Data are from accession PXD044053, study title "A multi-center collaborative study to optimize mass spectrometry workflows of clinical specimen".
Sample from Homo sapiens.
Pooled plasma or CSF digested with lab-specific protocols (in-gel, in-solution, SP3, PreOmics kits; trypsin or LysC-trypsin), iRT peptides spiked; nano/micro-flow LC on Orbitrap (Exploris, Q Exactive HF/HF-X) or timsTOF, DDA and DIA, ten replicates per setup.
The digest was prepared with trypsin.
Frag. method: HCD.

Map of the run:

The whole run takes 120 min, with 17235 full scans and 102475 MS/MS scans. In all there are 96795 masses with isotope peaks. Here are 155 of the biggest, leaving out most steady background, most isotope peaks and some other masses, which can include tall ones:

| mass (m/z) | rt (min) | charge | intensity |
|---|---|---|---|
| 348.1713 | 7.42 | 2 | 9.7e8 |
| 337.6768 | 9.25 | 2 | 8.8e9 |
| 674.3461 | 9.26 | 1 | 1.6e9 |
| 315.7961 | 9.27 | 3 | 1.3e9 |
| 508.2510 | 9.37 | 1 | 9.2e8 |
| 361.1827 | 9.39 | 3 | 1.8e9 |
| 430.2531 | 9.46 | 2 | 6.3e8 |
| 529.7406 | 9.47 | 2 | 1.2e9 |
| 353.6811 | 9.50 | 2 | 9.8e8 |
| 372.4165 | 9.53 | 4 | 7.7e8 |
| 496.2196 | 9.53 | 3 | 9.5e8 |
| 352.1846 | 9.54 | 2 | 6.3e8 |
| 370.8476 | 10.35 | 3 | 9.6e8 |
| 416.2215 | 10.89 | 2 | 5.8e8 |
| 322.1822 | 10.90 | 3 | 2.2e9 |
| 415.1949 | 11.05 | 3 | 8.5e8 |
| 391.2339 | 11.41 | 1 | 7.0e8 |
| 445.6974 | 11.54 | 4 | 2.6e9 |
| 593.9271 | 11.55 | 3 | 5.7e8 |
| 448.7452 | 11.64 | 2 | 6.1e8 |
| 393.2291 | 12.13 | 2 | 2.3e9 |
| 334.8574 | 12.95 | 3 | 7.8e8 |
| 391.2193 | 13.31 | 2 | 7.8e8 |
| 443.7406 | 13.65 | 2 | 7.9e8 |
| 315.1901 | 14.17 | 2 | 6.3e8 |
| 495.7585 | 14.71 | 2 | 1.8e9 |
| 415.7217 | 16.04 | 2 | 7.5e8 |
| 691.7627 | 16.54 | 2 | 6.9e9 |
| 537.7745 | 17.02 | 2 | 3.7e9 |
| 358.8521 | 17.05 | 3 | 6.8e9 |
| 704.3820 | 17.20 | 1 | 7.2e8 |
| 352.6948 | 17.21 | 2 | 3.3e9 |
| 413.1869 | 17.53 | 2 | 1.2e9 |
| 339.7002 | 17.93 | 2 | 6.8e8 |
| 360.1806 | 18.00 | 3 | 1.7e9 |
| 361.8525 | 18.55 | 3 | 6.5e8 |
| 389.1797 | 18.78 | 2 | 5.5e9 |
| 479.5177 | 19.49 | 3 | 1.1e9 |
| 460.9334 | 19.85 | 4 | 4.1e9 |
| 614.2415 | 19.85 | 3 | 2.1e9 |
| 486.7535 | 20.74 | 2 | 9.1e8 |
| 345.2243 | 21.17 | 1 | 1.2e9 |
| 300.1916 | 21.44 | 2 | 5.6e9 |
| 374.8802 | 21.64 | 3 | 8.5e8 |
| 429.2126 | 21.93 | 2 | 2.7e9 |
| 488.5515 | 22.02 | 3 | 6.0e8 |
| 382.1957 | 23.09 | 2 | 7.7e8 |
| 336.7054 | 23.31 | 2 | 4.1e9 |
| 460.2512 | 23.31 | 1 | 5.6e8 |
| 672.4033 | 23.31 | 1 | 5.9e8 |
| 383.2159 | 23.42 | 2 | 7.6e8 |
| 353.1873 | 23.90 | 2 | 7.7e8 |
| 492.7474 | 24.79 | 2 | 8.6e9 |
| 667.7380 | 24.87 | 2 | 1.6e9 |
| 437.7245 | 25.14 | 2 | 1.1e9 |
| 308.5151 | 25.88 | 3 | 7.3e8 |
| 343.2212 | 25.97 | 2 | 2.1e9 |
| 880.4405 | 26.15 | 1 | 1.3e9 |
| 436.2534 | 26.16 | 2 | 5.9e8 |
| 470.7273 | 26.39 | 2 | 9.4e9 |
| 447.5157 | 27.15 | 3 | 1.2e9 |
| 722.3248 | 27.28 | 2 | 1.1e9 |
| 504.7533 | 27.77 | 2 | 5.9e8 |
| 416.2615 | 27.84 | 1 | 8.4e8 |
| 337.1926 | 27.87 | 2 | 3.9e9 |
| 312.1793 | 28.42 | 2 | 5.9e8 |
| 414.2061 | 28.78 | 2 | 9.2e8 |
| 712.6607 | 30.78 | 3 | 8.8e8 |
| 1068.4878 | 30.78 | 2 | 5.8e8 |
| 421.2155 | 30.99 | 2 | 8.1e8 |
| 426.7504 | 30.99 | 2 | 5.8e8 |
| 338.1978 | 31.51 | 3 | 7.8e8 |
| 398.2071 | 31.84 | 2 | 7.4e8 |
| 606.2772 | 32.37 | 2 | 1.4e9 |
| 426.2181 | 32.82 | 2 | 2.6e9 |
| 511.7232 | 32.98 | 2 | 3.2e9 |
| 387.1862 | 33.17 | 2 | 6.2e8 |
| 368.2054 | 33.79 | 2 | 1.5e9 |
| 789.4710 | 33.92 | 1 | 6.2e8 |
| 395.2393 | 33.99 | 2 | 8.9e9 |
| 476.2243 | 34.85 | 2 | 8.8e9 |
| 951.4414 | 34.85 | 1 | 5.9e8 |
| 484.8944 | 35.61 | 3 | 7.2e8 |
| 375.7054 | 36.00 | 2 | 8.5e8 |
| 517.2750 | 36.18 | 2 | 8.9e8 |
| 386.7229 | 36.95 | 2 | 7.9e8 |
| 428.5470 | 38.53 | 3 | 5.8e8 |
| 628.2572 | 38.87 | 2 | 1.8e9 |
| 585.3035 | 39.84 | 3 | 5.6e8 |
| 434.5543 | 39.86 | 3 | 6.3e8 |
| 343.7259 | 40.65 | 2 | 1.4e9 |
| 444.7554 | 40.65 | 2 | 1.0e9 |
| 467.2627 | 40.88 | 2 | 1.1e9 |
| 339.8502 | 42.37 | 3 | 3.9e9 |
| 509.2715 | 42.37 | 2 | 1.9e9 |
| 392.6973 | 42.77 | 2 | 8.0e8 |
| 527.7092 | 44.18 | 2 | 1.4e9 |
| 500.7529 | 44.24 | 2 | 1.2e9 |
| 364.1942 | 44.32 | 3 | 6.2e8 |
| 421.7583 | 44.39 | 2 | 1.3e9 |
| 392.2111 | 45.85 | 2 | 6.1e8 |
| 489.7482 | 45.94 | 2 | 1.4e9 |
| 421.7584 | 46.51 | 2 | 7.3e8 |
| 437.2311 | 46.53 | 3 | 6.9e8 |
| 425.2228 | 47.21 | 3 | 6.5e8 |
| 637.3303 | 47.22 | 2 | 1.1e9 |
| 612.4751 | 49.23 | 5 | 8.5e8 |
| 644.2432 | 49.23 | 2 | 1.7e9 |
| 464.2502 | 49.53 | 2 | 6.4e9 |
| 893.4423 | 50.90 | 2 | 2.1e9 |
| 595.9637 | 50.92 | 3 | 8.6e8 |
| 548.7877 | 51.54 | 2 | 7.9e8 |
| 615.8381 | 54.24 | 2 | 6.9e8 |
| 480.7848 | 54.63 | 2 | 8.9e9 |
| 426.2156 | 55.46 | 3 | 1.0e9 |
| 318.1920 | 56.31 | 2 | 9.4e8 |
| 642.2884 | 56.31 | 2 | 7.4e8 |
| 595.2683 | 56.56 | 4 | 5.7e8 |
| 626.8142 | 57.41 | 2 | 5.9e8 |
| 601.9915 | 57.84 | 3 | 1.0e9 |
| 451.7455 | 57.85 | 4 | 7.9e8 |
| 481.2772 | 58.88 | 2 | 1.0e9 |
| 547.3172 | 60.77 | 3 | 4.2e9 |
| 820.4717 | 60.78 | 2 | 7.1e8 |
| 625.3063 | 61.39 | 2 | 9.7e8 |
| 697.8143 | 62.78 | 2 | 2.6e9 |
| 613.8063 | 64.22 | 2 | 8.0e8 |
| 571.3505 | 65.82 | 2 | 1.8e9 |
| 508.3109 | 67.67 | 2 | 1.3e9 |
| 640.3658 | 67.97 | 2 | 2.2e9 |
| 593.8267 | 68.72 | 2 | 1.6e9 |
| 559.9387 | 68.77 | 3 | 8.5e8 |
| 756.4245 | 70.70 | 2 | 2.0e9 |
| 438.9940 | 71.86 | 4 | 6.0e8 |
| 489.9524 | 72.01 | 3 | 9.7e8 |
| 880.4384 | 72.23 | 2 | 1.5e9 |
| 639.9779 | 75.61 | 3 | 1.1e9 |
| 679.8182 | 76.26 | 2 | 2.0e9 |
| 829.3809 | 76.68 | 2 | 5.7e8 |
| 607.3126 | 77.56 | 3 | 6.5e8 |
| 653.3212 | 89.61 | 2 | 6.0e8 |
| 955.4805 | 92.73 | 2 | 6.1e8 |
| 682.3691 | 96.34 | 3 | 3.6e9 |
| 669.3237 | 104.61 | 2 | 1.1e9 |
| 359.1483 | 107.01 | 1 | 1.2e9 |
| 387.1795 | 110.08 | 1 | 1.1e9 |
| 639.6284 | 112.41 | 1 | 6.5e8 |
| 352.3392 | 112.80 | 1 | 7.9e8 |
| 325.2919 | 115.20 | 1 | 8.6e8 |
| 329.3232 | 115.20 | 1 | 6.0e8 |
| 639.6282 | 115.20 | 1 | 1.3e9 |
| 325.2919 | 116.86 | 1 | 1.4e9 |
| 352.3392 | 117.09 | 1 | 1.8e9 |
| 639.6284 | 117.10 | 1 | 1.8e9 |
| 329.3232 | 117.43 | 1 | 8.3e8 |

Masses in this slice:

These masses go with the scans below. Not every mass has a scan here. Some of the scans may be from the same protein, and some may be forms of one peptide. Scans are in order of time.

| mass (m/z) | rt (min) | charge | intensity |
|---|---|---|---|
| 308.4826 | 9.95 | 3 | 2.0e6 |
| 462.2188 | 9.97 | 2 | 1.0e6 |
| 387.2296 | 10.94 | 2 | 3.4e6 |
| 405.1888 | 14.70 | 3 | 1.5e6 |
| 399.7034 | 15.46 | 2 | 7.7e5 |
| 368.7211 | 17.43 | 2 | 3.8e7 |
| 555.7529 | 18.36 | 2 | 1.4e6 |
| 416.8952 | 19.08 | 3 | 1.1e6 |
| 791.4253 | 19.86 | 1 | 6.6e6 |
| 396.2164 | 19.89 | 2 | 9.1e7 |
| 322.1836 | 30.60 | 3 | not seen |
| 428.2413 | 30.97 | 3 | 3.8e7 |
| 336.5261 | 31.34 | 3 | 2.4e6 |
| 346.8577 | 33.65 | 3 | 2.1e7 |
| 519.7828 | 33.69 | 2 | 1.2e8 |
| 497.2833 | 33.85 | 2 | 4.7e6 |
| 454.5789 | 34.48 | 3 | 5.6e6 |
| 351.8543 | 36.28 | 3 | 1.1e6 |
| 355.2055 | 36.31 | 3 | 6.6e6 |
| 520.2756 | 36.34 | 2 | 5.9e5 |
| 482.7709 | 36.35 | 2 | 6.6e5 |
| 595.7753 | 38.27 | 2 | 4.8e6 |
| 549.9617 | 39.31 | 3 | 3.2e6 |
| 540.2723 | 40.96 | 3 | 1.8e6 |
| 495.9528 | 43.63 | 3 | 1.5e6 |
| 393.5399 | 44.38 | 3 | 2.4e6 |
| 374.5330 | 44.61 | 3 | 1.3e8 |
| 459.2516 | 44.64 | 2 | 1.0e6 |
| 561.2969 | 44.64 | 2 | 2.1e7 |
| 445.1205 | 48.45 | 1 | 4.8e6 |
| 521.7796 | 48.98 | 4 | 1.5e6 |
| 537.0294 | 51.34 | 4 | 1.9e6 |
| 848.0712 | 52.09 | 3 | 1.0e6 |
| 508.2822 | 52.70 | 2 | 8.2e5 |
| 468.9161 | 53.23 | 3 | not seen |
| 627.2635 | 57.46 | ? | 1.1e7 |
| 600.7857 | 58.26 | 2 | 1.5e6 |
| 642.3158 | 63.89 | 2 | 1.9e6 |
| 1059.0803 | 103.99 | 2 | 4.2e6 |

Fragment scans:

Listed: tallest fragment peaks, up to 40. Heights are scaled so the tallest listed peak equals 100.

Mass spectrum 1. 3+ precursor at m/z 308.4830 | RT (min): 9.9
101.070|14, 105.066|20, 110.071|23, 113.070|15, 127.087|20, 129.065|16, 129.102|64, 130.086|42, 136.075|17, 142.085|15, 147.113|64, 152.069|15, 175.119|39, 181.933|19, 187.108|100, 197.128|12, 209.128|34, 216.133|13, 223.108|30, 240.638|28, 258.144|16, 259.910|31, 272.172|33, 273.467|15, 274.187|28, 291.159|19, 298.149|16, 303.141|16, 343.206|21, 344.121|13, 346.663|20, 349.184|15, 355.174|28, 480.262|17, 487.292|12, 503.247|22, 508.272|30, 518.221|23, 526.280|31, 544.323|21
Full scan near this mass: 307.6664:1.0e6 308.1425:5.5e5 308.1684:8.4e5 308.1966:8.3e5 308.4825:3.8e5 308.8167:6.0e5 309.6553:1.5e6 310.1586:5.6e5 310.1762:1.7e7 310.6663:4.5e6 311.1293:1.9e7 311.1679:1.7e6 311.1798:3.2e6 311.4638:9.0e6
Peak identities:
y1 +R 175.119
y2 +P 272.172
y3 +A 343.206
y4 +H 480.262
y4(2+) 240.638
y5(2+) +D 298.149
y6(2+) +N 355.174
y6-17(2+) 346.663
a2 187.108
imm. H 110.071
Peptide call: DVNDHAPR
Assignment confidence: firm
Also possible: none close

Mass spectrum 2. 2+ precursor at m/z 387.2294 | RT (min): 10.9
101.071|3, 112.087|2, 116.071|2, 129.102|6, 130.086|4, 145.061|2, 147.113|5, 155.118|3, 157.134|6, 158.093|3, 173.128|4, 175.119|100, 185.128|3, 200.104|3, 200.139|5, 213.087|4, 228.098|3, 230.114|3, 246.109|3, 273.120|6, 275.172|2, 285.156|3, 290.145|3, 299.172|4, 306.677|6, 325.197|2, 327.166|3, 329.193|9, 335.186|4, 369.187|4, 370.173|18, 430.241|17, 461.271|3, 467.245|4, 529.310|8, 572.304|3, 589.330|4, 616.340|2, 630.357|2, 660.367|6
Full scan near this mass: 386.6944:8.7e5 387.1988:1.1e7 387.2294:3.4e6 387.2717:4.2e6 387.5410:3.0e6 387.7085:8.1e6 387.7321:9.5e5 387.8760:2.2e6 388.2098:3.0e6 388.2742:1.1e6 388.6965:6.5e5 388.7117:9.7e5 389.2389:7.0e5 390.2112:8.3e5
Peak identities:
y1 +K 147.113
y2 +Q 275.172
y4 +SV 461.271
y5 +Q 589.330
y6 +A 660.367
b2 +LA 185.128
y1-18 129.102
y1-17 130.086
y5-17 572.304
a2 157.134
imm. Q 101.071
Peptide call: LAQSVQK
Assignment confidence: good
Also possible: none close
Likely co-fragmented peptide: SGTVTPGR, charge 2, m/z 387.71; its peaks: b2 145.061, y1 175.119, b3 246.109, y3 329.193, y4 430.241, y5 529.310, y6 630.357

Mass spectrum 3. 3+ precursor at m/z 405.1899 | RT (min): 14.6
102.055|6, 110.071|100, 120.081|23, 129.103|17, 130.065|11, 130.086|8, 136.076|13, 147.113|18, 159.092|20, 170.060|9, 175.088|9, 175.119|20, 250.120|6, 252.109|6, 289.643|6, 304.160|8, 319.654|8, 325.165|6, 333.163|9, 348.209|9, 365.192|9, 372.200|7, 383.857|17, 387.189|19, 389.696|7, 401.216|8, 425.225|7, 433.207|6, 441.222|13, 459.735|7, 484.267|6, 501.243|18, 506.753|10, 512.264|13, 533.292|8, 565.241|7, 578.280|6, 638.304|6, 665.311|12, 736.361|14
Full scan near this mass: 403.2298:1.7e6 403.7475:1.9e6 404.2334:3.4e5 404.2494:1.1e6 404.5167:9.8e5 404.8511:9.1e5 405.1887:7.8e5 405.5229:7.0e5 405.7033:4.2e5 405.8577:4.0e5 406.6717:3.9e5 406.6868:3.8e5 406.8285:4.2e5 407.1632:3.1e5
Peak identities:
y1 +R 175.119
y4 +ENM[Oxidation] 565.241
b3 +HGG 252.109
b4 +L 365.192
b5 +F 512.264
b6(2+) +H 325.165
y3-64 372.200
y5-64 638.304
y8-18(2+) 501.243
a5 484.267
p-64(3+) 383.857
imm. E 102.055
imm. H 110.071
imm. F 120.081
Peptide call: HGGLFHENM[Oxidation]R
Assignment confidence: firm
Also possible: none close

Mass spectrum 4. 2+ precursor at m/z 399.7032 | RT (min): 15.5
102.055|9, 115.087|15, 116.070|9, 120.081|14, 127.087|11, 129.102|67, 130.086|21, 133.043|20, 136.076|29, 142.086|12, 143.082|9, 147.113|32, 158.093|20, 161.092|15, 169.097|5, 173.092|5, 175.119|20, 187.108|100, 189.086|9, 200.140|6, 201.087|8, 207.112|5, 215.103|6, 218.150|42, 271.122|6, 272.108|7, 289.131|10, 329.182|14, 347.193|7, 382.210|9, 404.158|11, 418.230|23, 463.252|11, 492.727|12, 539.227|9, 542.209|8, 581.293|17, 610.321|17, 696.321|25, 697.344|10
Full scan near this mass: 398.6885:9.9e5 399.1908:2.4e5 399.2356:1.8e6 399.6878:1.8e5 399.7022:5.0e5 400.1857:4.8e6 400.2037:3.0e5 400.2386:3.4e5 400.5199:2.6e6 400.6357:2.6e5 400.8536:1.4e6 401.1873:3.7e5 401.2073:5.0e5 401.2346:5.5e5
Peak identities:
y1 +K 147.113
y2 +A 218.150
y5 +SAS 463.252
y6 +F 610.321
y7 +S 697.344
b2 +TS 189.086
y1-18 129.102
y1-17 130.086
y2-18 200.140
a2 161.092
imm. F 120.081
Peptide call: TSFSASAK
Assignment confidence: firm
Also possible: none close

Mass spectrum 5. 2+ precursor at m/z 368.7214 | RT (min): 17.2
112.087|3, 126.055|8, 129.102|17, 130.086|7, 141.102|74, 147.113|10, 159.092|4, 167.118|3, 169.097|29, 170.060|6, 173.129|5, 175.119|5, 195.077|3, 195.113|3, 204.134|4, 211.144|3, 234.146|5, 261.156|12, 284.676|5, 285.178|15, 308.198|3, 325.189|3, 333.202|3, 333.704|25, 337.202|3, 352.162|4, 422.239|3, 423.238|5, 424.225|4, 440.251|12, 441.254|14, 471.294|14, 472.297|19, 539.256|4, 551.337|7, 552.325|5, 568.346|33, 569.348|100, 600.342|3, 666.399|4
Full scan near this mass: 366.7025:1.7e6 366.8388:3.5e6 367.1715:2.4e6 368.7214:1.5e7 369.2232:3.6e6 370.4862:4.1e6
Peak identities:
y1 +K 147.113
y2 +N 261.156
y4 +PI 471.294
y5 +P 568.346
y5(2+) 284.676
y6(2+) +P 333.202
b2 +AP 169.097
y1-18 129.102
y1-17 130.086
a2 141.102
internal PPI 308.198
internal PIN 325.189
internal PPIN 422.239
Peptide call: APPPINK
Assignment confidence: firm
Also possible: none close

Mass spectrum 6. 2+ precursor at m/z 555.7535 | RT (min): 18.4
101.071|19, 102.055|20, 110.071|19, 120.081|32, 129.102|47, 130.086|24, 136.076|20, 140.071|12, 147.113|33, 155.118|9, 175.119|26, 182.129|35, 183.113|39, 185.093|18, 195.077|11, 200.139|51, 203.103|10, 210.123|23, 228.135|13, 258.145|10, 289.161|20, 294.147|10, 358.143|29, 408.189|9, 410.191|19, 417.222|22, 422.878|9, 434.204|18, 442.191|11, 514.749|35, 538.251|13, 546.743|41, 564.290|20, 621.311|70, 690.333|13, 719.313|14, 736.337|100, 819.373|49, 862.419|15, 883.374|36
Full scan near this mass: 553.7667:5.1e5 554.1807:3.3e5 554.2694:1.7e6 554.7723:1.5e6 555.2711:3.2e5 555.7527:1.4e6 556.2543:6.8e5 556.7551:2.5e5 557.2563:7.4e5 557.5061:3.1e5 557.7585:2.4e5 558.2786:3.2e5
Peak identities:
y1 +R 175.119
y2 +N 289.161
y3 +Q 417.222
y4 +F 564.290
y5 +G 621.311
y6 +N[Deamidated] 736.337
y7 +M[Oxidation] 883.374
y7(2+) 442.191
b2 +QV 228.135
y6-17 719.313
y7-64 819.373
y7-64(2+) 410.191
b2-18 210.123
b3-17 358.143
a1 101.071
a2 200.139
p-18(2+) 546.743
imm. F 120.081
Peptide call: QVM[Oxidation]N[Deamidated]GFQNR
Assignment confidence: firm
Also possible: none close

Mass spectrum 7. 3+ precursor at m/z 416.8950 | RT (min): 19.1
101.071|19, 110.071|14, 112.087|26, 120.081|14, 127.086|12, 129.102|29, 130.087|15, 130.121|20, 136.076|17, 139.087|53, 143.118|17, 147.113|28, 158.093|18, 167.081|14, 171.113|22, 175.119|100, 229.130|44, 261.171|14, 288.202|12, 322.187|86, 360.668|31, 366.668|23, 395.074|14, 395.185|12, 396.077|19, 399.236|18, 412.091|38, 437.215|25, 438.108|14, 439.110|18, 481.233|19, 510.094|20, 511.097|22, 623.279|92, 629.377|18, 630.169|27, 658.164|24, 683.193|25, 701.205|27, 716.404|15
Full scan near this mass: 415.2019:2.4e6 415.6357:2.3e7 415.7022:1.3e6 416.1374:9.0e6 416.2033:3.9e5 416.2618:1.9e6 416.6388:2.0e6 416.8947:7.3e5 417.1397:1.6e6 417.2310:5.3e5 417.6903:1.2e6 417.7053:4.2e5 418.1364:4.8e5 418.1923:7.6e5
Peak identities:
y1 +R 175.119
y5 629.377
y6 +S 716.404
b2 +LG 171.113
y1-17 158.093
a2 143.118
imm. Q 101.071
imm. R-17 112.087
imm. Y 136.076
Peptide call: LGQYASPTAK[Carbamidomethyl]R
Assignment confidence: speculative
Also possible: none close

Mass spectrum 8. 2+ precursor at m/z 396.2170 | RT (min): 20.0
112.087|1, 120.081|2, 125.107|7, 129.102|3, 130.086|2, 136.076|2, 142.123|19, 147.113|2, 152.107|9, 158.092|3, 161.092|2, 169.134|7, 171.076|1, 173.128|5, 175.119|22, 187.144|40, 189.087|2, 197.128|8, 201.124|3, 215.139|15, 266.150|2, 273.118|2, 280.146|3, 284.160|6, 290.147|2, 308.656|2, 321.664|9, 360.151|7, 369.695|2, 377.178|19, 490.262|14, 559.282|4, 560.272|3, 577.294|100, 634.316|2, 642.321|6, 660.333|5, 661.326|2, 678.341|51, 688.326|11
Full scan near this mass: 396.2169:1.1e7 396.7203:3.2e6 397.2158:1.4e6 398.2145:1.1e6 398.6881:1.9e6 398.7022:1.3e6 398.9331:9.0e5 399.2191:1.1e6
Peak identities:
y1 +R 175.119
y2 +D 290.147
y3 +S 377.178
y4 +L 490.262
y5 +S 577.294
y6 +T 678.341
b2 +LT 215.139
y1-17 158.092
y2-17 273.118
y3-17 360.151
y5-18 559.282
y5-17 560.272
y5-18(2+) 280.146
y6-18 660.333
b2-18 197.128
b3-18 284.160
a2 187.144
internal TS-28 161.092
internal TS-18 171.076
internal SL-28 173.128
internal TS 189.087
internal SL 201.124
imm. R-17 112.087
Peptide call: LTSLSDR
Assignment confidence: firm
Also possible: none close

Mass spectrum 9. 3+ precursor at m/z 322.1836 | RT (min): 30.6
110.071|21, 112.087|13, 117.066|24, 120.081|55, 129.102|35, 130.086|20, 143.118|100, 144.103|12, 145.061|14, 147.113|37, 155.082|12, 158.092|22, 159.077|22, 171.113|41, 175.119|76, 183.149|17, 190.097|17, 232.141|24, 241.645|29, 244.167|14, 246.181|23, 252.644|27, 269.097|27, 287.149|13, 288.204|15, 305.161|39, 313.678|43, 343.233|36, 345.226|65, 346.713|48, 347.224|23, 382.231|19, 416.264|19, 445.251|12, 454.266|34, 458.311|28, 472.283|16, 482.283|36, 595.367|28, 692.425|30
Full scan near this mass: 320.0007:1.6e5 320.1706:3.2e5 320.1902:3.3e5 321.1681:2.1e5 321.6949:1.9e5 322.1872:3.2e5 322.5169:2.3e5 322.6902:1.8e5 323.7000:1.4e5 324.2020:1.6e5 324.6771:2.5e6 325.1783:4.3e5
Peak identities:
y1 +R 175.119
y2 +G 232.141
y3 +L 345.226
y4 +H 482.283
y4(2+) 241.645
y5 +L 595.367
y6 +P 692.425
y6(2+) 346.713
y7(2+) +A 382.231
b2 +SG 145.061
y1-17 158.092
a2 117.066
imm. H 110.071
imm. R-17 112.087
Peptide call: SGGAPLHLGR
Assignment confidence: firm
Also possible: none close

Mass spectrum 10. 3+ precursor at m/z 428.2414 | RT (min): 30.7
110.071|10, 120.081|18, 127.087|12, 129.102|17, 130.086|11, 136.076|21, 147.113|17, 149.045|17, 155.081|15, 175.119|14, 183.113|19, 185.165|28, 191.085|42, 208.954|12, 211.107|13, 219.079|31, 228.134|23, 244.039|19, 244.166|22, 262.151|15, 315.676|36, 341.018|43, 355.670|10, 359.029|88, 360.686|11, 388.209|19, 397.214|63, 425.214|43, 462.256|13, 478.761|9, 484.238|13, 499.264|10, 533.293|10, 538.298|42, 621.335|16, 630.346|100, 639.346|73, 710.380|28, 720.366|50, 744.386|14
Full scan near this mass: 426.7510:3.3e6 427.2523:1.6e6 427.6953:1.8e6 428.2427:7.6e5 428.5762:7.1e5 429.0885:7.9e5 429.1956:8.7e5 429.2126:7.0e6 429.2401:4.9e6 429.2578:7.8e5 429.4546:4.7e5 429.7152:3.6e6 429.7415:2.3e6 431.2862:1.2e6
Peak identities:
y1 +K 147.113
y9(2+) 478.761
y1-18 129.102
y1-17 130.086
a2 185.165
imm. H 110.071
Peptide call: LVNGQSHISLSK
Assignment confidence: tentative
Also possible: none close
Likely co-fragmented peptide: M[Oxidation]ATLYSR, charge 2, m/z 429.21; its peaks: y1 175.119, b2 219.079, y2 262.151, y3 425.214, y4 538.298, y5 639.346, y6 710.380

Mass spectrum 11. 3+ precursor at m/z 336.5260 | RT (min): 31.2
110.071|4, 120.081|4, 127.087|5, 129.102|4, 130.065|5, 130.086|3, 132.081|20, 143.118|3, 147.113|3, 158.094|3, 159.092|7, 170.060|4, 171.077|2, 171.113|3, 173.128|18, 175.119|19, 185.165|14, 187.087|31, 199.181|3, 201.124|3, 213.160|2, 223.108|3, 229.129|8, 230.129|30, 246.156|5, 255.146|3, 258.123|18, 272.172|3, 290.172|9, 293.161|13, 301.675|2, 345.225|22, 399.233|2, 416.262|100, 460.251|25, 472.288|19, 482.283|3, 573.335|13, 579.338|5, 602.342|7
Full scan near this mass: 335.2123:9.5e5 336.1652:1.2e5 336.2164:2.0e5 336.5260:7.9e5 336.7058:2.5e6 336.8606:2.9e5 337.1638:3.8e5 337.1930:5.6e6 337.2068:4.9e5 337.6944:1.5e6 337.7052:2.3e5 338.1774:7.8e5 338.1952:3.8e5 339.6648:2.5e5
Peak identities:
y1 +R 175.119
y4 +GLH 482.283
y5 +P 579.338
y5(2+) 290.172
y1-17 158.094
a2 199.181
imm. H 110.071
Peptide call: ILSDPGLHR
Assignment confidence: good
Also possible: none close

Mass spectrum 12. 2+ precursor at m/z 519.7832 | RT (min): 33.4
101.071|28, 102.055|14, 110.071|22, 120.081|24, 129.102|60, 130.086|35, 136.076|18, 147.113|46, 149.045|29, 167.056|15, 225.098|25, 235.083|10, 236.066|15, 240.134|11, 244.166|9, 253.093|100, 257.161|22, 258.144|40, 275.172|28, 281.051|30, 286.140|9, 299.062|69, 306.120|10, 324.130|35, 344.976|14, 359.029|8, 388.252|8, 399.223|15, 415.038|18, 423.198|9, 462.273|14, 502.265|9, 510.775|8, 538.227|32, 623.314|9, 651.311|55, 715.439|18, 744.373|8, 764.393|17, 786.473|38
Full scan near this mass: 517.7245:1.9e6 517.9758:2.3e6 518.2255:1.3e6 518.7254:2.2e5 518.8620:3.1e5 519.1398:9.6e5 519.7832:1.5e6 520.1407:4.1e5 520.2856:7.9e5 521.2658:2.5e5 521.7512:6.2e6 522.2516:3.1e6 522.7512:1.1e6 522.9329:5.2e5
Peak identities:
y1 +K 147.113
y2 +Q 275.172
y3 +I 388.252
y6 +VDL 715.439
y7 +A 786.473
y8(2+) +H 462.273
b2 +DH 253.093
b3 +A 324.130
b4 +V 423.198
b5 +D 538.227
b6 +L 651.311
b7 +I 764.393
y1-18 129.102
y1-17 130.086
y2-18 257.161
y2-17 258.144
b2-18 235.083
b3-18 306.120
a2 225.098
a6 623.314
p-18(2+) 510.775
internal AVD 286.140
internal AVDL 399.223
imm. Q 101.071
imm. H 110.071
Peptide call: DHAVDLIQK
Assignment confidence: firm
Also possible: none close

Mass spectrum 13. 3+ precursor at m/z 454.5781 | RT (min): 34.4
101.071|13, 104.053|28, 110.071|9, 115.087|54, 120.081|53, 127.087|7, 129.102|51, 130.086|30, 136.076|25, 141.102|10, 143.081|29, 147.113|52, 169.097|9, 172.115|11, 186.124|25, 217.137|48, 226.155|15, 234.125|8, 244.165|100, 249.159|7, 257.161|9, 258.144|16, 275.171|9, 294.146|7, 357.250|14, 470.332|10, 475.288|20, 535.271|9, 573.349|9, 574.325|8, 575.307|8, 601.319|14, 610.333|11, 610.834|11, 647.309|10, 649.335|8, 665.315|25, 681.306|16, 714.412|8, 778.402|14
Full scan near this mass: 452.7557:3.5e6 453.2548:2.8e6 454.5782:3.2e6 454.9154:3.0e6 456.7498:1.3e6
Peak identities:
y1 +K 147.113
y5 574.325
y1-18 129.102
y1-17 130.086
y2-18 258.144
b9-17(2+) 535.271
a2 186.124
imm. Q 101.071
imm. F 120.081
Peptide call: NVNFQK[Carbamidomethyl]AINEK
Assignment confidence: speculative
Also possible: [Carbamidomethyl]-NVNFQKAINEK - speculative
The doubt is over which residue is modified.

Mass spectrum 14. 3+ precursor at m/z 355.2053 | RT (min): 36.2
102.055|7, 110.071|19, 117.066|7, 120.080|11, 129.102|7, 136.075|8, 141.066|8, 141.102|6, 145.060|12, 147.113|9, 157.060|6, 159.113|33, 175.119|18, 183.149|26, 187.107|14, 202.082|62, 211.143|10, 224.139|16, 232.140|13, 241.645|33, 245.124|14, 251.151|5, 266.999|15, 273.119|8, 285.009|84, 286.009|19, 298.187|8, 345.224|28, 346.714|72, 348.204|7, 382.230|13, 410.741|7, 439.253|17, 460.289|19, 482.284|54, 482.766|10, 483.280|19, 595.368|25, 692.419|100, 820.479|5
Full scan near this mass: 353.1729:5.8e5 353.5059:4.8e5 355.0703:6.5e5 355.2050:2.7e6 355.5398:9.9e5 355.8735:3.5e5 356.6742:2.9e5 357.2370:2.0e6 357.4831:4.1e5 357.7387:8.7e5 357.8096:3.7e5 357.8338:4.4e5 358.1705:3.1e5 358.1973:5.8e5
Compared with scan 9, this peptide measures about 99.07 Da heavier. Recurring here: that scan's y2, y3, y4, y4(2+), y5, y6, y6(2+) and y7(2+).
Peak identities:
y1 +R 175.119
y2 +G 232.140
y3 +L 345.224
y4 +H 482.284
y4(2+) 241.645
y5 +L 595.368
y5(2+) 298.187
y6 +P 692.419
y6(2+) 346.714
y7(2+) +A 382.230
y8 +G 820.479
y8(2+) 410.741
y9(2+) +G 439.253
y10(2+) +S 482.766
b2 +VS 187.107
a2 159.113
internal SG-28 117.066
internal SG 145.060
internal PL-28 183.149
internal SGG 202.082
internal PL 211.143
internal LH 251.151
internal SGGA 273.119
internal PLH 348.204
imm. H 110.071
Peptide call: VSGGAPLHLGR
Assignment confidence: firm
Also possible: none close

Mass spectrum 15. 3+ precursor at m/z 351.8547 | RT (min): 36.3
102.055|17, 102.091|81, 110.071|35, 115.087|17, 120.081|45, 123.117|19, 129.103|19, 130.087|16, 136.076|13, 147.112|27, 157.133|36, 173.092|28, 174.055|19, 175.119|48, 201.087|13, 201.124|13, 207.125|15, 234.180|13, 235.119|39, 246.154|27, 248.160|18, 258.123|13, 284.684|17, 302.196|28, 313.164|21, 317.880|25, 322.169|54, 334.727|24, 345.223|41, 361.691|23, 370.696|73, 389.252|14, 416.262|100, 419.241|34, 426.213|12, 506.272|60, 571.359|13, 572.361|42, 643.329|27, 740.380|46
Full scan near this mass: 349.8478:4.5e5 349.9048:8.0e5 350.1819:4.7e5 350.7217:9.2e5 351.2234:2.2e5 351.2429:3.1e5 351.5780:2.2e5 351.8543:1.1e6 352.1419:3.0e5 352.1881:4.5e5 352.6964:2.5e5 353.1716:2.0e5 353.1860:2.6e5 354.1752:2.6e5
Peak identities:
y1 +R 175.119
y3 +PF 419.241
y4 +S 506.272
y5 +H 643.329
y5(2+) 322.169
y6 +P 740.380
y6(2+) 370.696
y5-18(2+) 313.164
y6-18(2+) 361.691
y7-18(2+) 426.213
a2 157.133
internal AE-28 173.092
internal AE 201.087
internal PH-28 207.125
internal PH 235.119
imm. E 102.055
imm. H 110.071
imm. F 120.081
Peptide call: LAEPHSPFR
Assignment confidence: firm
Also possible: none close

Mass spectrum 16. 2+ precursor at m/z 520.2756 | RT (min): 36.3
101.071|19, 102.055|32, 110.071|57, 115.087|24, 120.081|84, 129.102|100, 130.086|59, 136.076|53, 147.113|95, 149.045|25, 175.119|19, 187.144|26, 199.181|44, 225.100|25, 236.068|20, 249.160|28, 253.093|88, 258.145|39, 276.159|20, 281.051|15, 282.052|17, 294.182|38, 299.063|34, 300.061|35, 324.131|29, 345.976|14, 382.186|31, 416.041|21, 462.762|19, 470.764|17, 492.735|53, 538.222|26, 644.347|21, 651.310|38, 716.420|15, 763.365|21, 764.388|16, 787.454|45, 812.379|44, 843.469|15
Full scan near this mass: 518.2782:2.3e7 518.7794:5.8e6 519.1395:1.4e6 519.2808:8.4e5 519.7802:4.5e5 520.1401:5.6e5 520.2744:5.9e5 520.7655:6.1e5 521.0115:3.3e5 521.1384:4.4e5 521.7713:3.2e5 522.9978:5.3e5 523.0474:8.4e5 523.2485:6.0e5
Against scan 12, the neutral mass is about 0.98 Da heavier. Shared peaks include scan 12's b2, b3, b5, b6, b7 and y1. Shifted by that mass, divided by the ion's charge: that scan's y2 to 276.159, y6 to 716.420, y7 to 787.454, y8(2+) to 462.762.
Peak identities:
y1 +K 147.113
y2 +Q[Deamidated] 276.159
y6 716.420
y7 +A 787.454
y8(2+) +H 462.762
b2 +DH 253.093
b3 +A 324.131
b5 +VD 538.222
b6 +L 651.310
b7 +I 764.388
y1-18 129.102
y1-17 130.086
y2-18 258.145
a2 225.100
imm. H 110.071
Peptide call: DHAVDLIQ[Deamidated]K
Assignment confidence: firm
Also possible: none close

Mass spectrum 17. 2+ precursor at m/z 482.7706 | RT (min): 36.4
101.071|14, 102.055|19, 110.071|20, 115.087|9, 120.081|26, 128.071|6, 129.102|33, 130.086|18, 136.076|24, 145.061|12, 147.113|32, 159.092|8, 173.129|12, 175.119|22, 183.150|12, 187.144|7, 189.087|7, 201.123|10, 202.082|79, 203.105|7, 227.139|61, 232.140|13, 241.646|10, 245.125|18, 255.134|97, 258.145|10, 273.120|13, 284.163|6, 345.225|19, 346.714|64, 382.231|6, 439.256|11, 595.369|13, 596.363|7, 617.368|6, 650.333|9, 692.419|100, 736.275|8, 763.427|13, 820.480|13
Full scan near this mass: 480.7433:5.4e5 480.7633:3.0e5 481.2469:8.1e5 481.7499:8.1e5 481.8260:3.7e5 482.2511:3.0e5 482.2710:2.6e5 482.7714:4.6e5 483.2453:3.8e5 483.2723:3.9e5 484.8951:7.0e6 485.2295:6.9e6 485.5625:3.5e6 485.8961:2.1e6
Same neutral mass as scan 9, at another charge, but 6 min later. The peaks in common include scan 9's b2, y1, y2, y3, y5, y6, y6(2+) and y7(2+).
Peak identities:
y1 +R 175.119
y2 +G 232.140
y3 +L 345.225
y5 +LH 595.369
y6 +P 692.419
y6(2+) 346.714
y7(2+) +A 382.231
y8 +G 820.480
y9(2+) +G 439.256
b2 +SG 145.061
b3 +G 202.082
b4 +A 273.120
a4 245.125
imm. H 110.071
Peptide call: SGGAPLHLGR
Assignment confidence: firm
Also possible: none close

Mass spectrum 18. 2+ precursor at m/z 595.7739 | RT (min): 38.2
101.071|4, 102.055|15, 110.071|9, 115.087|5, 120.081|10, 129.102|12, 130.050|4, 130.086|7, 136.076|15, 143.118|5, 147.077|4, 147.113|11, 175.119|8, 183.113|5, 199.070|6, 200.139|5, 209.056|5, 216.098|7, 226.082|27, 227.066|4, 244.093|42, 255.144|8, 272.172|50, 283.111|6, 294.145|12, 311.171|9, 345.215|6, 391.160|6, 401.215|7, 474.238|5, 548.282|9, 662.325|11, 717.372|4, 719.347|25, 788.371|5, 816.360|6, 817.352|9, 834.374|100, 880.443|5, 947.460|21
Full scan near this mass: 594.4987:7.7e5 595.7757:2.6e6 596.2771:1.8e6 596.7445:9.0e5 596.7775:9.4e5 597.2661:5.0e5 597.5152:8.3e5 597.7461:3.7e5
Peak identities:
y1 +R 175.119
y2 +P 272.172
y3 +E 401.215
y4 +F 548.282
y5 +N 662.325
y6 +G 719.347
y7 +N[Deamidated] 834.374
y8 +I 947.460
y8(2+) 474.238
b2 +EN 244.093
y2-17 255.144
y7-18 816.360
y7-17 817.352
b2-18 226.082
b2-17 227.066
a1 102.055
a2 216.098
internal NFE 391.160
imm. F 120.081
Peptide call: ENIN[Deamidated]GNFEPR
Assignment confidence: firm
Also possible: none close

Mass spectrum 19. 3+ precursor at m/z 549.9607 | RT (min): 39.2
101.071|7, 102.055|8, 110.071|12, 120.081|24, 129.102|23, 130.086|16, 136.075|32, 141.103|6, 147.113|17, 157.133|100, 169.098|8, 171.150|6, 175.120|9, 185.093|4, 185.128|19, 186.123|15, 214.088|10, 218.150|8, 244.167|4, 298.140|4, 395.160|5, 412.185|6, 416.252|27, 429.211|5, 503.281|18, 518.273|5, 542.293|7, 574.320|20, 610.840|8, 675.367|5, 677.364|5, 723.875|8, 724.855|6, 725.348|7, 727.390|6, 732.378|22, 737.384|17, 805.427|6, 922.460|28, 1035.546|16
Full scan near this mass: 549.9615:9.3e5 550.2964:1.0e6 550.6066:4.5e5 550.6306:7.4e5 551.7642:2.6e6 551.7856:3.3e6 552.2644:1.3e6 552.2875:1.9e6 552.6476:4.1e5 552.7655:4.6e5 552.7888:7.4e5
Peak identities:
y1 +K 147.113
y2 +A 218.150
y4 +PT 416.252
y5 +S 503.281
y6 +A 574.320
y7 +Y 737.384
y9 +GQ 922.460
y10 +L 1035.546
y10(2+) 518.273
y11(2+) +K[Carbamidomethyl] 610.840
y12(2+) +E 675.367
y13(2+) +N 732.378
b2 +AI 185.128
y1-18 129.102
y1-17 130.086
y13-17(2+) 723.875
a2 157.133
internal SP 185.093
internal NEK[Carbamidomethyl] 429.211
internal INEK[Carbamidomethyl] 542.293
imm. Q 101.071
imm. E 102.055
imm. Y 136.075
Peptide call: AINEK[Carbamidomethyl]LGQYASPTAK
Assignment confidence: good
Also possible: none close

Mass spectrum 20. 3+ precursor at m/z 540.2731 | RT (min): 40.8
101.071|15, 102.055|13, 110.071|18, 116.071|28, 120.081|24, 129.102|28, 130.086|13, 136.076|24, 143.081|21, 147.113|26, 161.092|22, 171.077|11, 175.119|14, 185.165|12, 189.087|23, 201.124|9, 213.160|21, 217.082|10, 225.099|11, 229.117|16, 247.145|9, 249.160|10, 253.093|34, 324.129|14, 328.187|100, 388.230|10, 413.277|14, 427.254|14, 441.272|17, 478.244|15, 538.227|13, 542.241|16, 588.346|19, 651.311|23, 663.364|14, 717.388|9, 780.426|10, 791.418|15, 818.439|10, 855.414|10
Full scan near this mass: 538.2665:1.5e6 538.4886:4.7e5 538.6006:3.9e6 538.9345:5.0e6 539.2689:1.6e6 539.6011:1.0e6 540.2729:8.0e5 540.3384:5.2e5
Compared with scan 12, this peptide measures about 580.25 Da heavier. Shared peaks include scan 12's b2, b3, b5 and b6. Shifted by that mass: that scan's y2 to 855.414 (y6 here).
Peak identities:
y1 +R 175.119
y4 +GYM[Oxidation] 542.241
y6 +QK[Carbamidomethyl] 855.414
b2 +DH 253.093
b3 +A 324.129
b5 +VD 538.227
b6 +L 651.311
y4-64 478.244
y6-64 791.418
a2 225.099
internal VDL 328.187
internal VDLI 441.272
imm. Q 101.071
imm. H 110.071
imm. Y 136.076
Peptide call: DHAVDLIQK[Carbamidomethyl]GYM[Oxidation]R
Assignment confidence: fair
Also possible: none close

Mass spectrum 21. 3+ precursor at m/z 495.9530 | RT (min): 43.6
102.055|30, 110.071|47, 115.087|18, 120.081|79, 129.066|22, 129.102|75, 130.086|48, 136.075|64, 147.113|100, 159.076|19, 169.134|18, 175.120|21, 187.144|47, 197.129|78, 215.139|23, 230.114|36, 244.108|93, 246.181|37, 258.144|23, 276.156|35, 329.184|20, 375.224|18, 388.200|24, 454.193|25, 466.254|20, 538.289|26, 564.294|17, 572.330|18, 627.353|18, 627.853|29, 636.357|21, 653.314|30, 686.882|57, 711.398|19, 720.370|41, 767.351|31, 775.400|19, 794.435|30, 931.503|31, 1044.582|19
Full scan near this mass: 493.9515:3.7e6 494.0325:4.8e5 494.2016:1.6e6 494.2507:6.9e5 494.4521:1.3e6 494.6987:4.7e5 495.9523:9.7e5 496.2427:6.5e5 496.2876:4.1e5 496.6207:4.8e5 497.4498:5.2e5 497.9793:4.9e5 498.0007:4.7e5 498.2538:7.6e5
Peak identities:
y1 +K 147.113
y2 +V 246.181
y6 794.435
y7 +H 931.503
y7(2+) 466.254
y8 +L 1044.582
y9(2+) +V 572.330
y10(2+) +Q 636.357
y11(2+) +T 686.882
b2 +IT 215.139
y1-18 129.102
y1-17 130.086
y10-18(2+) 627.353
b2-18 197.129
a2 187.144
internal TQ 230.114
internal TQV 329.184
imm. H 110.071
imm. F 120.081
Peptide call: ITQVLHFTK[Carbamidomethyl]DVK
Assignment confidence: fair
Also possible: ITQVLHFTKD[Carbamidomethyl]VK - speculative
The doubt is over which residue is modified.

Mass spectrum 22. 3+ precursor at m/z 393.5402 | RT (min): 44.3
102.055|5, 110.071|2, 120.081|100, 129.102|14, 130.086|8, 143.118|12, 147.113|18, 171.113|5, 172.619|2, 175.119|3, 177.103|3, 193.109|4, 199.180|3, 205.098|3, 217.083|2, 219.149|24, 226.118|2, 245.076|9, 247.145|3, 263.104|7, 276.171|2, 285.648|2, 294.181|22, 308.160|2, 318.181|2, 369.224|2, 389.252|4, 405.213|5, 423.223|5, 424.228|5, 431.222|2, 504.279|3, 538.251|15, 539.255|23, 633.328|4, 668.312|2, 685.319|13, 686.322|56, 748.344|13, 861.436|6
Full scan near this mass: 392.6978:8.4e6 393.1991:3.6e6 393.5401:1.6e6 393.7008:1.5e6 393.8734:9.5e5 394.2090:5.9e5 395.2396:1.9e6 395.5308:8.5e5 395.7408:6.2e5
Peak identities:
y1 +K 147.113
y3 +GK[Carbamidomethyl] 389.252
y4 +D 504.279
y5 +E 633.328
y6 +D 748.344
y7 +L 861.436
y7(2+) 431.222
b2 +FG 205.098
b3 +L 318.181
y1-18 129.102
y1-17 130.086
y5-18(2+) 308.160
a2 177.103
internal GL-28 143.118
internal GL 171.113
internal DE-28 217.083
internal DE 245.076
imm. E 102.055
imm. F 120.081
Peptide call: FGLLDEDGK[Carbamidomethyl]K
Assignment confidence: fair
Also possible: none close

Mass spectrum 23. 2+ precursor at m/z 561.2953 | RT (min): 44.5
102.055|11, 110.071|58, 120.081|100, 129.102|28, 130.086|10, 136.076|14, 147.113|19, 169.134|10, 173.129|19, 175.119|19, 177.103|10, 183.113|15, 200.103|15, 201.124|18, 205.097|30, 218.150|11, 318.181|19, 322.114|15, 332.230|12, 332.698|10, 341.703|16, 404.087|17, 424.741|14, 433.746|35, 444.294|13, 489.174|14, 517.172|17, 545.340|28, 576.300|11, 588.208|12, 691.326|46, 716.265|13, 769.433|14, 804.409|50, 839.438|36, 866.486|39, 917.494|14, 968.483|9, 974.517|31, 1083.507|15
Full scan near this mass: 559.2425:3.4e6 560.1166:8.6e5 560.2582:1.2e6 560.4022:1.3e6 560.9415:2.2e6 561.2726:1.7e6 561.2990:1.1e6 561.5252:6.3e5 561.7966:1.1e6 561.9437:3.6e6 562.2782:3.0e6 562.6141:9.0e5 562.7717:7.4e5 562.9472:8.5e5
Peak identities:
y1 +K 147.113
y3 +GK 332.230
y5 +ED 576.300
y6 +D 691.326
y7 +L 804.409
y8 +L 917.494
y9 +G 974.517
b2 +FG 205.097
b3 +L 318.181
y1-18 129.102
y1-17 130.086
a2 177.103
imm. E 102.055
imm. F 120.081
Peptide call: FGLLDEDGKK
Assignment confidence: firm
Also possible: none close

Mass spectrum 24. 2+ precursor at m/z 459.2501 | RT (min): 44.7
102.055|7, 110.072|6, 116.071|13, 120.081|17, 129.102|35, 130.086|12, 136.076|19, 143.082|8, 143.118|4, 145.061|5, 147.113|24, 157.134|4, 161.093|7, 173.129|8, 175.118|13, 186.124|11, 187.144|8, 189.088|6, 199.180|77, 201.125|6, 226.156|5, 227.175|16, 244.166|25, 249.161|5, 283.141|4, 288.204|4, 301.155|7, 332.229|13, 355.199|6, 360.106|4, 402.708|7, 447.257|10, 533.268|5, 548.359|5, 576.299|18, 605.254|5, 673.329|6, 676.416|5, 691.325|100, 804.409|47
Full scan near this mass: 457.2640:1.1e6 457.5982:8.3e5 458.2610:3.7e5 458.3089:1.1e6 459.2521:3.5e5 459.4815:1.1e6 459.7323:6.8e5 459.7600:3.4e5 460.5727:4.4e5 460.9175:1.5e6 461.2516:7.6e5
Compared with scan 23, this peptide measures about 204.09 Da lighter. The two peak together, so the shorter may have broken off the longer in the ion source. Recurring here: that scan's y1, y3, y5, y6 and y7.
Peak identities:
y1 +K 147.113
y3 +GK 332.229
y4 +D 447.257
y5 +E 576.299
y6 +D 691.325
y7 +L 804.409
y7(2+) 402.708
b2 +LL 227.175
y1-18 129.102
y1-17 130.086
a2 199.180
internal GK 186.124
internal DED 360.106
imm. E 102.055
Peptide call: LLDEDGKK
Assignment confidence: firm
Also possible: none close

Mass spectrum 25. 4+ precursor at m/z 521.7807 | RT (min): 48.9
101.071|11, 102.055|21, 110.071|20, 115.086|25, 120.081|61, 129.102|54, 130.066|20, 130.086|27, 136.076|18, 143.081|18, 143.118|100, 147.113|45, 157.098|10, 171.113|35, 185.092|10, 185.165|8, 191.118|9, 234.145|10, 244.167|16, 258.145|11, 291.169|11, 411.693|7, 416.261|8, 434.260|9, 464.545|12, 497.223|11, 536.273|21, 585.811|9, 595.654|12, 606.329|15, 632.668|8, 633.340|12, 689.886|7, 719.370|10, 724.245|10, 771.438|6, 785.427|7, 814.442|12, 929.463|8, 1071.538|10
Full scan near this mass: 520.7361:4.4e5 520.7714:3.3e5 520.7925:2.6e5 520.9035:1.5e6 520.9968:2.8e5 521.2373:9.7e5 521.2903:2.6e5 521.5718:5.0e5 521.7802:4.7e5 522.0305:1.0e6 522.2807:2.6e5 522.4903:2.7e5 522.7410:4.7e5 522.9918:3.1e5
Peak identities:
y1 +K 147.113
y2 +S 234.145
y4 +SL 434.260
y7 +SHI 771.438
y14(2+) 785.427
y16(3+) +SQ 595.654
b2 +GL 171.113
y1-18 129.102
y1-17 130.086
y12-17(2+) 633.340
a2 143.118
imm. Q 101.071
imm. E 102.055
imm. H 110.071
Peptide call: GLESQTK[Carboxymethyl]LVNGQSHISLSK
Assignment confidence: speculative
Also possible: none close

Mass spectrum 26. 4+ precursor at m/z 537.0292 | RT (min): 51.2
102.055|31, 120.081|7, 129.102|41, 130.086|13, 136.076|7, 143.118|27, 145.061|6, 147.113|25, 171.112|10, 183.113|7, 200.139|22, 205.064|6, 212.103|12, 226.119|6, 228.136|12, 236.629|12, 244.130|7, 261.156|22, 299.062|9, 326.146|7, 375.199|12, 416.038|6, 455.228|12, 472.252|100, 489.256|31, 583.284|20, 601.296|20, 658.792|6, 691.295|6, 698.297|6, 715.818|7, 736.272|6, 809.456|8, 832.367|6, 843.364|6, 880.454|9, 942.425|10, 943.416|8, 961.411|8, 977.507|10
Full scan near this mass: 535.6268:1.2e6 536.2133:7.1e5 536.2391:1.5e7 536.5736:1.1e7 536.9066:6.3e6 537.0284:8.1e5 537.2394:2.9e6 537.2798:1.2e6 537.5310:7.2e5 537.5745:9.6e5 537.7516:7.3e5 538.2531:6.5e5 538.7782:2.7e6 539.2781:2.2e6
Peak identities:
y1 +K 147.113
y8 880.454
y9 +P 977.507
y9(2+) 489.256
b2 +VA 171.112
b8 942.425
y1-18 129.102
y1-17 130.086
a2 143.118
imm. E 102.055
Peptide call: VANREENEILPPDHLN[Deamidated]GVK
Assignment confidence: fair
Also possible: none close

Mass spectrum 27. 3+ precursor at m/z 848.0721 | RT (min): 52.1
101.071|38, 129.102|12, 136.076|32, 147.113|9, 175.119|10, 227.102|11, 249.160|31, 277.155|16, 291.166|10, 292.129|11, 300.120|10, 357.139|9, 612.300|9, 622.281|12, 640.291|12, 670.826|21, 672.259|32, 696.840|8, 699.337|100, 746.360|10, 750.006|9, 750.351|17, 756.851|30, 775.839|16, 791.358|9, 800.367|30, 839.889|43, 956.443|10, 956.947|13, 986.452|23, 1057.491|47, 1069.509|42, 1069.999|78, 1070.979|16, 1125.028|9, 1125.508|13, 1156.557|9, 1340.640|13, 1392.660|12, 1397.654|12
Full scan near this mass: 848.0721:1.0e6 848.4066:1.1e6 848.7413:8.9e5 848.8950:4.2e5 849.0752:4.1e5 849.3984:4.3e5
Peak identities:
y1 +K 147.113
y3 +SG 291.166
y12 1392.660
y12(2+) 696.840
y13(2+) +V 746.360
y16(2+) +YQE 956.443
y18(2+) +PE 1069.509
b2 +LY 277.155
b17(2+) 1069.999
y1-18 129.102
y19-17(2+) 1125.028
a2 249.160
imm. Q 101.071
imm. Y 136.076
y16(2+) iso1 956.947
Peptide call: LYQPEYQEVSTEEQREEISGK
Assignment confidence: good
Also possible: none close

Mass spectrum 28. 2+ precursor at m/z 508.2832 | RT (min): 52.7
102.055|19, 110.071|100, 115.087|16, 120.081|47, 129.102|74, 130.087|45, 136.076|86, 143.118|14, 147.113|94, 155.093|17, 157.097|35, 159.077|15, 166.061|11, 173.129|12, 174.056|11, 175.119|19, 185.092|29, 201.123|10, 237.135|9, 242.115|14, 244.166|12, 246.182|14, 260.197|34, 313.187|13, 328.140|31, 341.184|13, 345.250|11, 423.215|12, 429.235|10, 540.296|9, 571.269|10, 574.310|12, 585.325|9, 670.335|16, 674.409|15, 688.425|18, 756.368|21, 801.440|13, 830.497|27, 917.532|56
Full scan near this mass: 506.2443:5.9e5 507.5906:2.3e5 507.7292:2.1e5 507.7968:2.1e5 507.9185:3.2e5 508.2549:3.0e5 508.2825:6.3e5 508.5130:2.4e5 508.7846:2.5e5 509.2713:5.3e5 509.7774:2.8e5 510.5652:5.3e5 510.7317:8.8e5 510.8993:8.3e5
Peak identities:
y1 +K 147.113
y2 +I 260.197
y6 688.425
b2 +HW[Trp->Kynurenin] 328.140
b4 +LV 540.296
b6 +TD 756.368
y1-18 129.102
y1-17 130.087
b3-18 423.215
internal LVTD 429.235
imm. H 110.071
Peptide call: HW[Trp->Kynurenin]LVTDIK
Assignment confidence: good
Also possible: none close

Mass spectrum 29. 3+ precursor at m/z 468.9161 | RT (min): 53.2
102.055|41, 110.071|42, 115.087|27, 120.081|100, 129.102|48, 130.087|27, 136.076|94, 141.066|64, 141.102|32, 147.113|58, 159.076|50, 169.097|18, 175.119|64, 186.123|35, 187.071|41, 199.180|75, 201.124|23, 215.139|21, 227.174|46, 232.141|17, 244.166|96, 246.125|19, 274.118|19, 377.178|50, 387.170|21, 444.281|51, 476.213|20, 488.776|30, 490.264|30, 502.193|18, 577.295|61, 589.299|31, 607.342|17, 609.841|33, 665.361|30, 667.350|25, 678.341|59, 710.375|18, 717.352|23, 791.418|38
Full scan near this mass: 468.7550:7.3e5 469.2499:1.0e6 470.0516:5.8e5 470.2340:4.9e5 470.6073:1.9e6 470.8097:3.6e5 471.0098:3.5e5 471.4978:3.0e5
Against scan 8, this peptide measures about 613.31 Da heavier. Shared peaks include scan 8's y1, y3, y4, y5 and y6.
Peak identities:
y1 +R 175.119
y3 +SD 377.178
y4 +L 490.264
y5 +S 577.295
y6 +T 678.341
y7 +L 791.418
y8(2+) +K[Carbamidomethyl] 488.776
y10(2+) +LE 609.841
y11(2+) +D 667.350
b2 +AD 187.071
b6-17 710.375
a2 159.076
imm. E 102.055
Peptide call: ADLEK[Carbamidomethyl]LTSLSDR
Assignment confidence: good
Also possible: none close

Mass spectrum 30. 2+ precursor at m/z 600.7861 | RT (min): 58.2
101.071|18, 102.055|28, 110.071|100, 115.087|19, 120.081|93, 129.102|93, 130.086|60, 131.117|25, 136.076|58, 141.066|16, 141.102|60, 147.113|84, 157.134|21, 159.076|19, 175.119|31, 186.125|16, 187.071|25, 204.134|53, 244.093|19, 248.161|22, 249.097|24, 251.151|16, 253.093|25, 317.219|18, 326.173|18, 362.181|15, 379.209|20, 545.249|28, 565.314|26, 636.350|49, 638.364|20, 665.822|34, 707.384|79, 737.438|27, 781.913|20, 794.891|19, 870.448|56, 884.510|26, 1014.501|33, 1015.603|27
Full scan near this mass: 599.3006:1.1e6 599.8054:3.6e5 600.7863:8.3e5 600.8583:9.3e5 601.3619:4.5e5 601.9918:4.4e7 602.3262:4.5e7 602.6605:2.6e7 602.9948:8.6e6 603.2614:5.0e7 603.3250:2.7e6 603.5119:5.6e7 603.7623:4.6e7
Peak identities:
y1 +R 175.119
y4 +W[Trp->Kynurenin]LS 565.314
y5 +A 636.350
y6 +A 707.384
y7 +Y 870.448
y9 +GS 1014.501
b2 +AD 187.071
b3 +G 244.093
a2 159.076
imm. Y 136.076
Peptide call: ADGSYAAW[Trp->Kynurenin]LSR
Assignment confidence: good
Also possible: none close

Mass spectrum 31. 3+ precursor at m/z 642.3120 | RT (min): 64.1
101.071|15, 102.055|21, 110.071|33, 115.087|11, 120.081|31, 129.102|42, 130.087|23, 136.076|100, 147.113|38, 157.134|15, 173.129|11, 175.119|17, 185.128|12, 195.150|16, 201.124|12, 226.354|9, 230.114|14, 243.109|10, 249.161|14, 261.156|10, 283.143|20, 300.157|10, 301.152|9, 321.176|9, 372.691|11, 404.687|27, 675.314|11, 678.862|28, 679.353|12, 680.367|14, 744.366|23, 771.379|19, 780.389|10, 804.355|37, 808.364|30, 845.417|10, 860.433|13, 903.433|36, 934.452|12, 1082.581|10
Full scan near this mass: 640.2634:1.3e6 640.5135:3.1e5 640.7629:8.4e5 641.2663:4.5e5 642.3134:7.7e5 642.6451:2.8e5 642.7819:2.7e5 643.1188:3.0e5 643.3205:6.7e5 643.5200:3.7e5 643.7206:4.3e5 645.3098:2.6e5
Peak identities:
y1 +R 175.119
y6 808.364
y6(2+) 404.687
b5 675.314
b6 +E 804.355
b7 +V 903.433
imm. E 102.055
Peptide call: M[Oxidation]REIEEVLTPEM[Dioxidation]LMR
Assignment confidence: speculative
Also possible: M[Oxidation]REIEEVLTPEMLM[Dioxidation]R - speculative
The doubt is over which residue is modified.

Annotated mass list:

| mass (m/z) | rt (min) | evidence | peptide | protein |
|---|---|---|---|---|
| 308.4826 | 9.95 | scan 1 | DVNDHAPR | PCDH8 (or a close relative) |
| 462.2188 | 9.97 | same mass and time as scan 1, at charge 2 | DVNDHAPR | PCDH8 (or a close relative) |
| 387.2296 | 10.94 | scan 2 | LAQSVQK | HYOU1 |
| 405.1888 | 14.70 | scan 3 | HGGLFHENM[Oxidation]R | CFHR3 |
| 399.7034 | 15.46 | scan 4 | TSFSASAK | DCC |
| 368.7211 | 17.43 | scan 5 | APPPINK | NBL1 |
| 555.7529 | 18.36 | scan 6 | QVM[Oxidation]N[Deamidated]GFQNR | CTSL |
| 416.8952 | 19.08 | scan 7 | LGQYASPTAK[Carbamidomethyl]R (only a guess) | C4A (or a close relative), if the peptide is right |
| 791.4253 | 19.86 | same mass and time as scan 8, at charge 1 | LTSLSDR | C4A (or a close relative) |
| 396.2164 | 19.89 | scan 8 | LTSLSDR | C4A (or a close relative) |
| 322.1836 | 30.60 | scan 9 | SGGAPLHLGR | GPR37L1 |
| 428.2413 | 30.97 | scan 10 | LVNGQSHISLSK (uncertain) | C4A (or a close relative), if the peptide is right |
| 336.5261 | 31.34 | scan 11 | ILSDPGLHR | DCC |
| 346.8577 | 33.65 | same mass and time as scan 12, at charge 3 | DHAVDLIQK | C4A (or a close relative) |
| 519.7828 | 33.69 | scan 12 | DHAVDLIQK | C4A (or a close relative) |
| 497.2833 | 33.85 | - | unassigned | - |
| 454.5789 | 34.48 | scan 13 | NVNFQK[Carbamidomethyl]AINEK (only a guess) | C4A (or a close relative), if the peptide is right |
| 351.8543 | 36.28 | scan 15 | LAEPHSPFR | PCDH8 |
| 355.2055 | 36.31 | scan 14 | VSGGAPLHLGR | GPR37L1 |
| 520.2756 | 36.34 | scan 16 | DHAVDLIQ[Deamidated]K | C4A (or a close relative) |
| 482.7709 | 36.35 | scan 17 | SGGAPLHLGR | GPR37L1 |
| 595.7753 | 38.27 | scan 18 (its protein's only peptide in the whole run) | ENIN[Deamidated]GNFEPR | ENPP2 (rests on one peptide) |
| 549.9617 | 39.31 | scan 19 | AINEK[Carbamidomethyl]LGQYASPTAK | C4A (or a close relative) |
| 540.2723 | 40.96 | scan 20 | DHAVDLIQK[Carbamidomethyl]GYM[Oxidation]R (uncertain) | C4A (or a close relative), if the peptide is right |
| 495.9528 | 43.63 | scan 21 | ITQVLHFTK[Carbamidomethyl]DVK (uncertain) | C4A (or a close relative), if the peptide is right |
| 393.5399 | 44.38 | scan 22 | FGLLDEDGK[Carbamidomethyl]K (uncertain) | C4A (or a close relative), if the peptide is right |
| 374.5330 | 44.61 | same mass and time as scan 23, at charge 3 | FGLLDEDGKK | C4A (or a close relative) |
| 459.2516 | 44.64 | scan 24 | LLDEDGKK | C4A (or a close relative) |
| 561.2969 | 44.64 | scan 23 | FGLLDEDGKK | C4A (or a close relative) |
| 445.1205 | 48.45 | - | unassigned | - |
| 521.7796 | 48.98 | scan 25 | GLESQTK[Carboxymethyl]LVNGQSHISLSK (only a guess) | C4A (or a close relative), if the peptide is right |
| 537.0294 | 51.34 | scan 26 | VANREENEILPPDHLN[Deamidated]GVK (uncertain) | SDF4, if the peptide is right |
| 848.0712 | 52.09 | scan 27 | LYQPEYQEVSTEEQREEISGK | HYOU1 |
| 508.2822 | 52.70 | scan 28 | HW[Trp->Kynurenin]LVTDIK | PEBP4 |
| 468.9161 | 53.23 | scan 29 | ADLEK[Carbamidomethyl]LTSLSDR | C4A (or a close relative) |
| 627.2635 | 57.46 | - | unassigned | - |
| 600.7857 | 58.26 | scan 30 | ADGSYAAW[Trp->Kynurenin]LSR | C4A (or a close relative) |
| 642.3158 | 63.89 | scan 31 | M[Oxidation]REIEEVLTPEM[Dioxidation]LMR (only a guess) | SERPINA4, if the peptide is right |
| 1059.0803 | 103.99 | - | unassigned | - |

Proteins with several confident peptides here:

- Scans 1 and 15: 2 peptides of Protocadherin-8 (PCDH8, O95206). These scans cover residues 127-134 and 174-182 of its 1070 residues. 1 of the peptides could also come from a close relative.
- Scans 2 and 27: 2 peptides of Hypoxia up-regulated protein 1 (HYOU1, Q9Y4L1). These scans cover residues 716-722 and 754-774 of its 999 residues.
- Scans 4 and 11: 2 peptides of Netrin receptor DCC (DCC, P43146). These scans cover residues 230-238 and 887-894 of its 1447 residues.
- Scans 8, 12, 16, 19, 23, 24, 29 and 30: 7 peptides of Complement C4-A (C4A, P0C0L4). These scans cover residues 284-293, 686-700, 1043-1051, 1062-1072 and 1499-1510 of its 1744 residues. Each could also come from a close relative. Scans 7, 10, 13, 20, 21, 22 and 25 may belong here too.
- Scans 9, 14 and 17: 2 peptides of G-protein coupled receptor 37-like 1 (GPR37L1, O60883). These scans cover residues 22-32 of its 481 residues.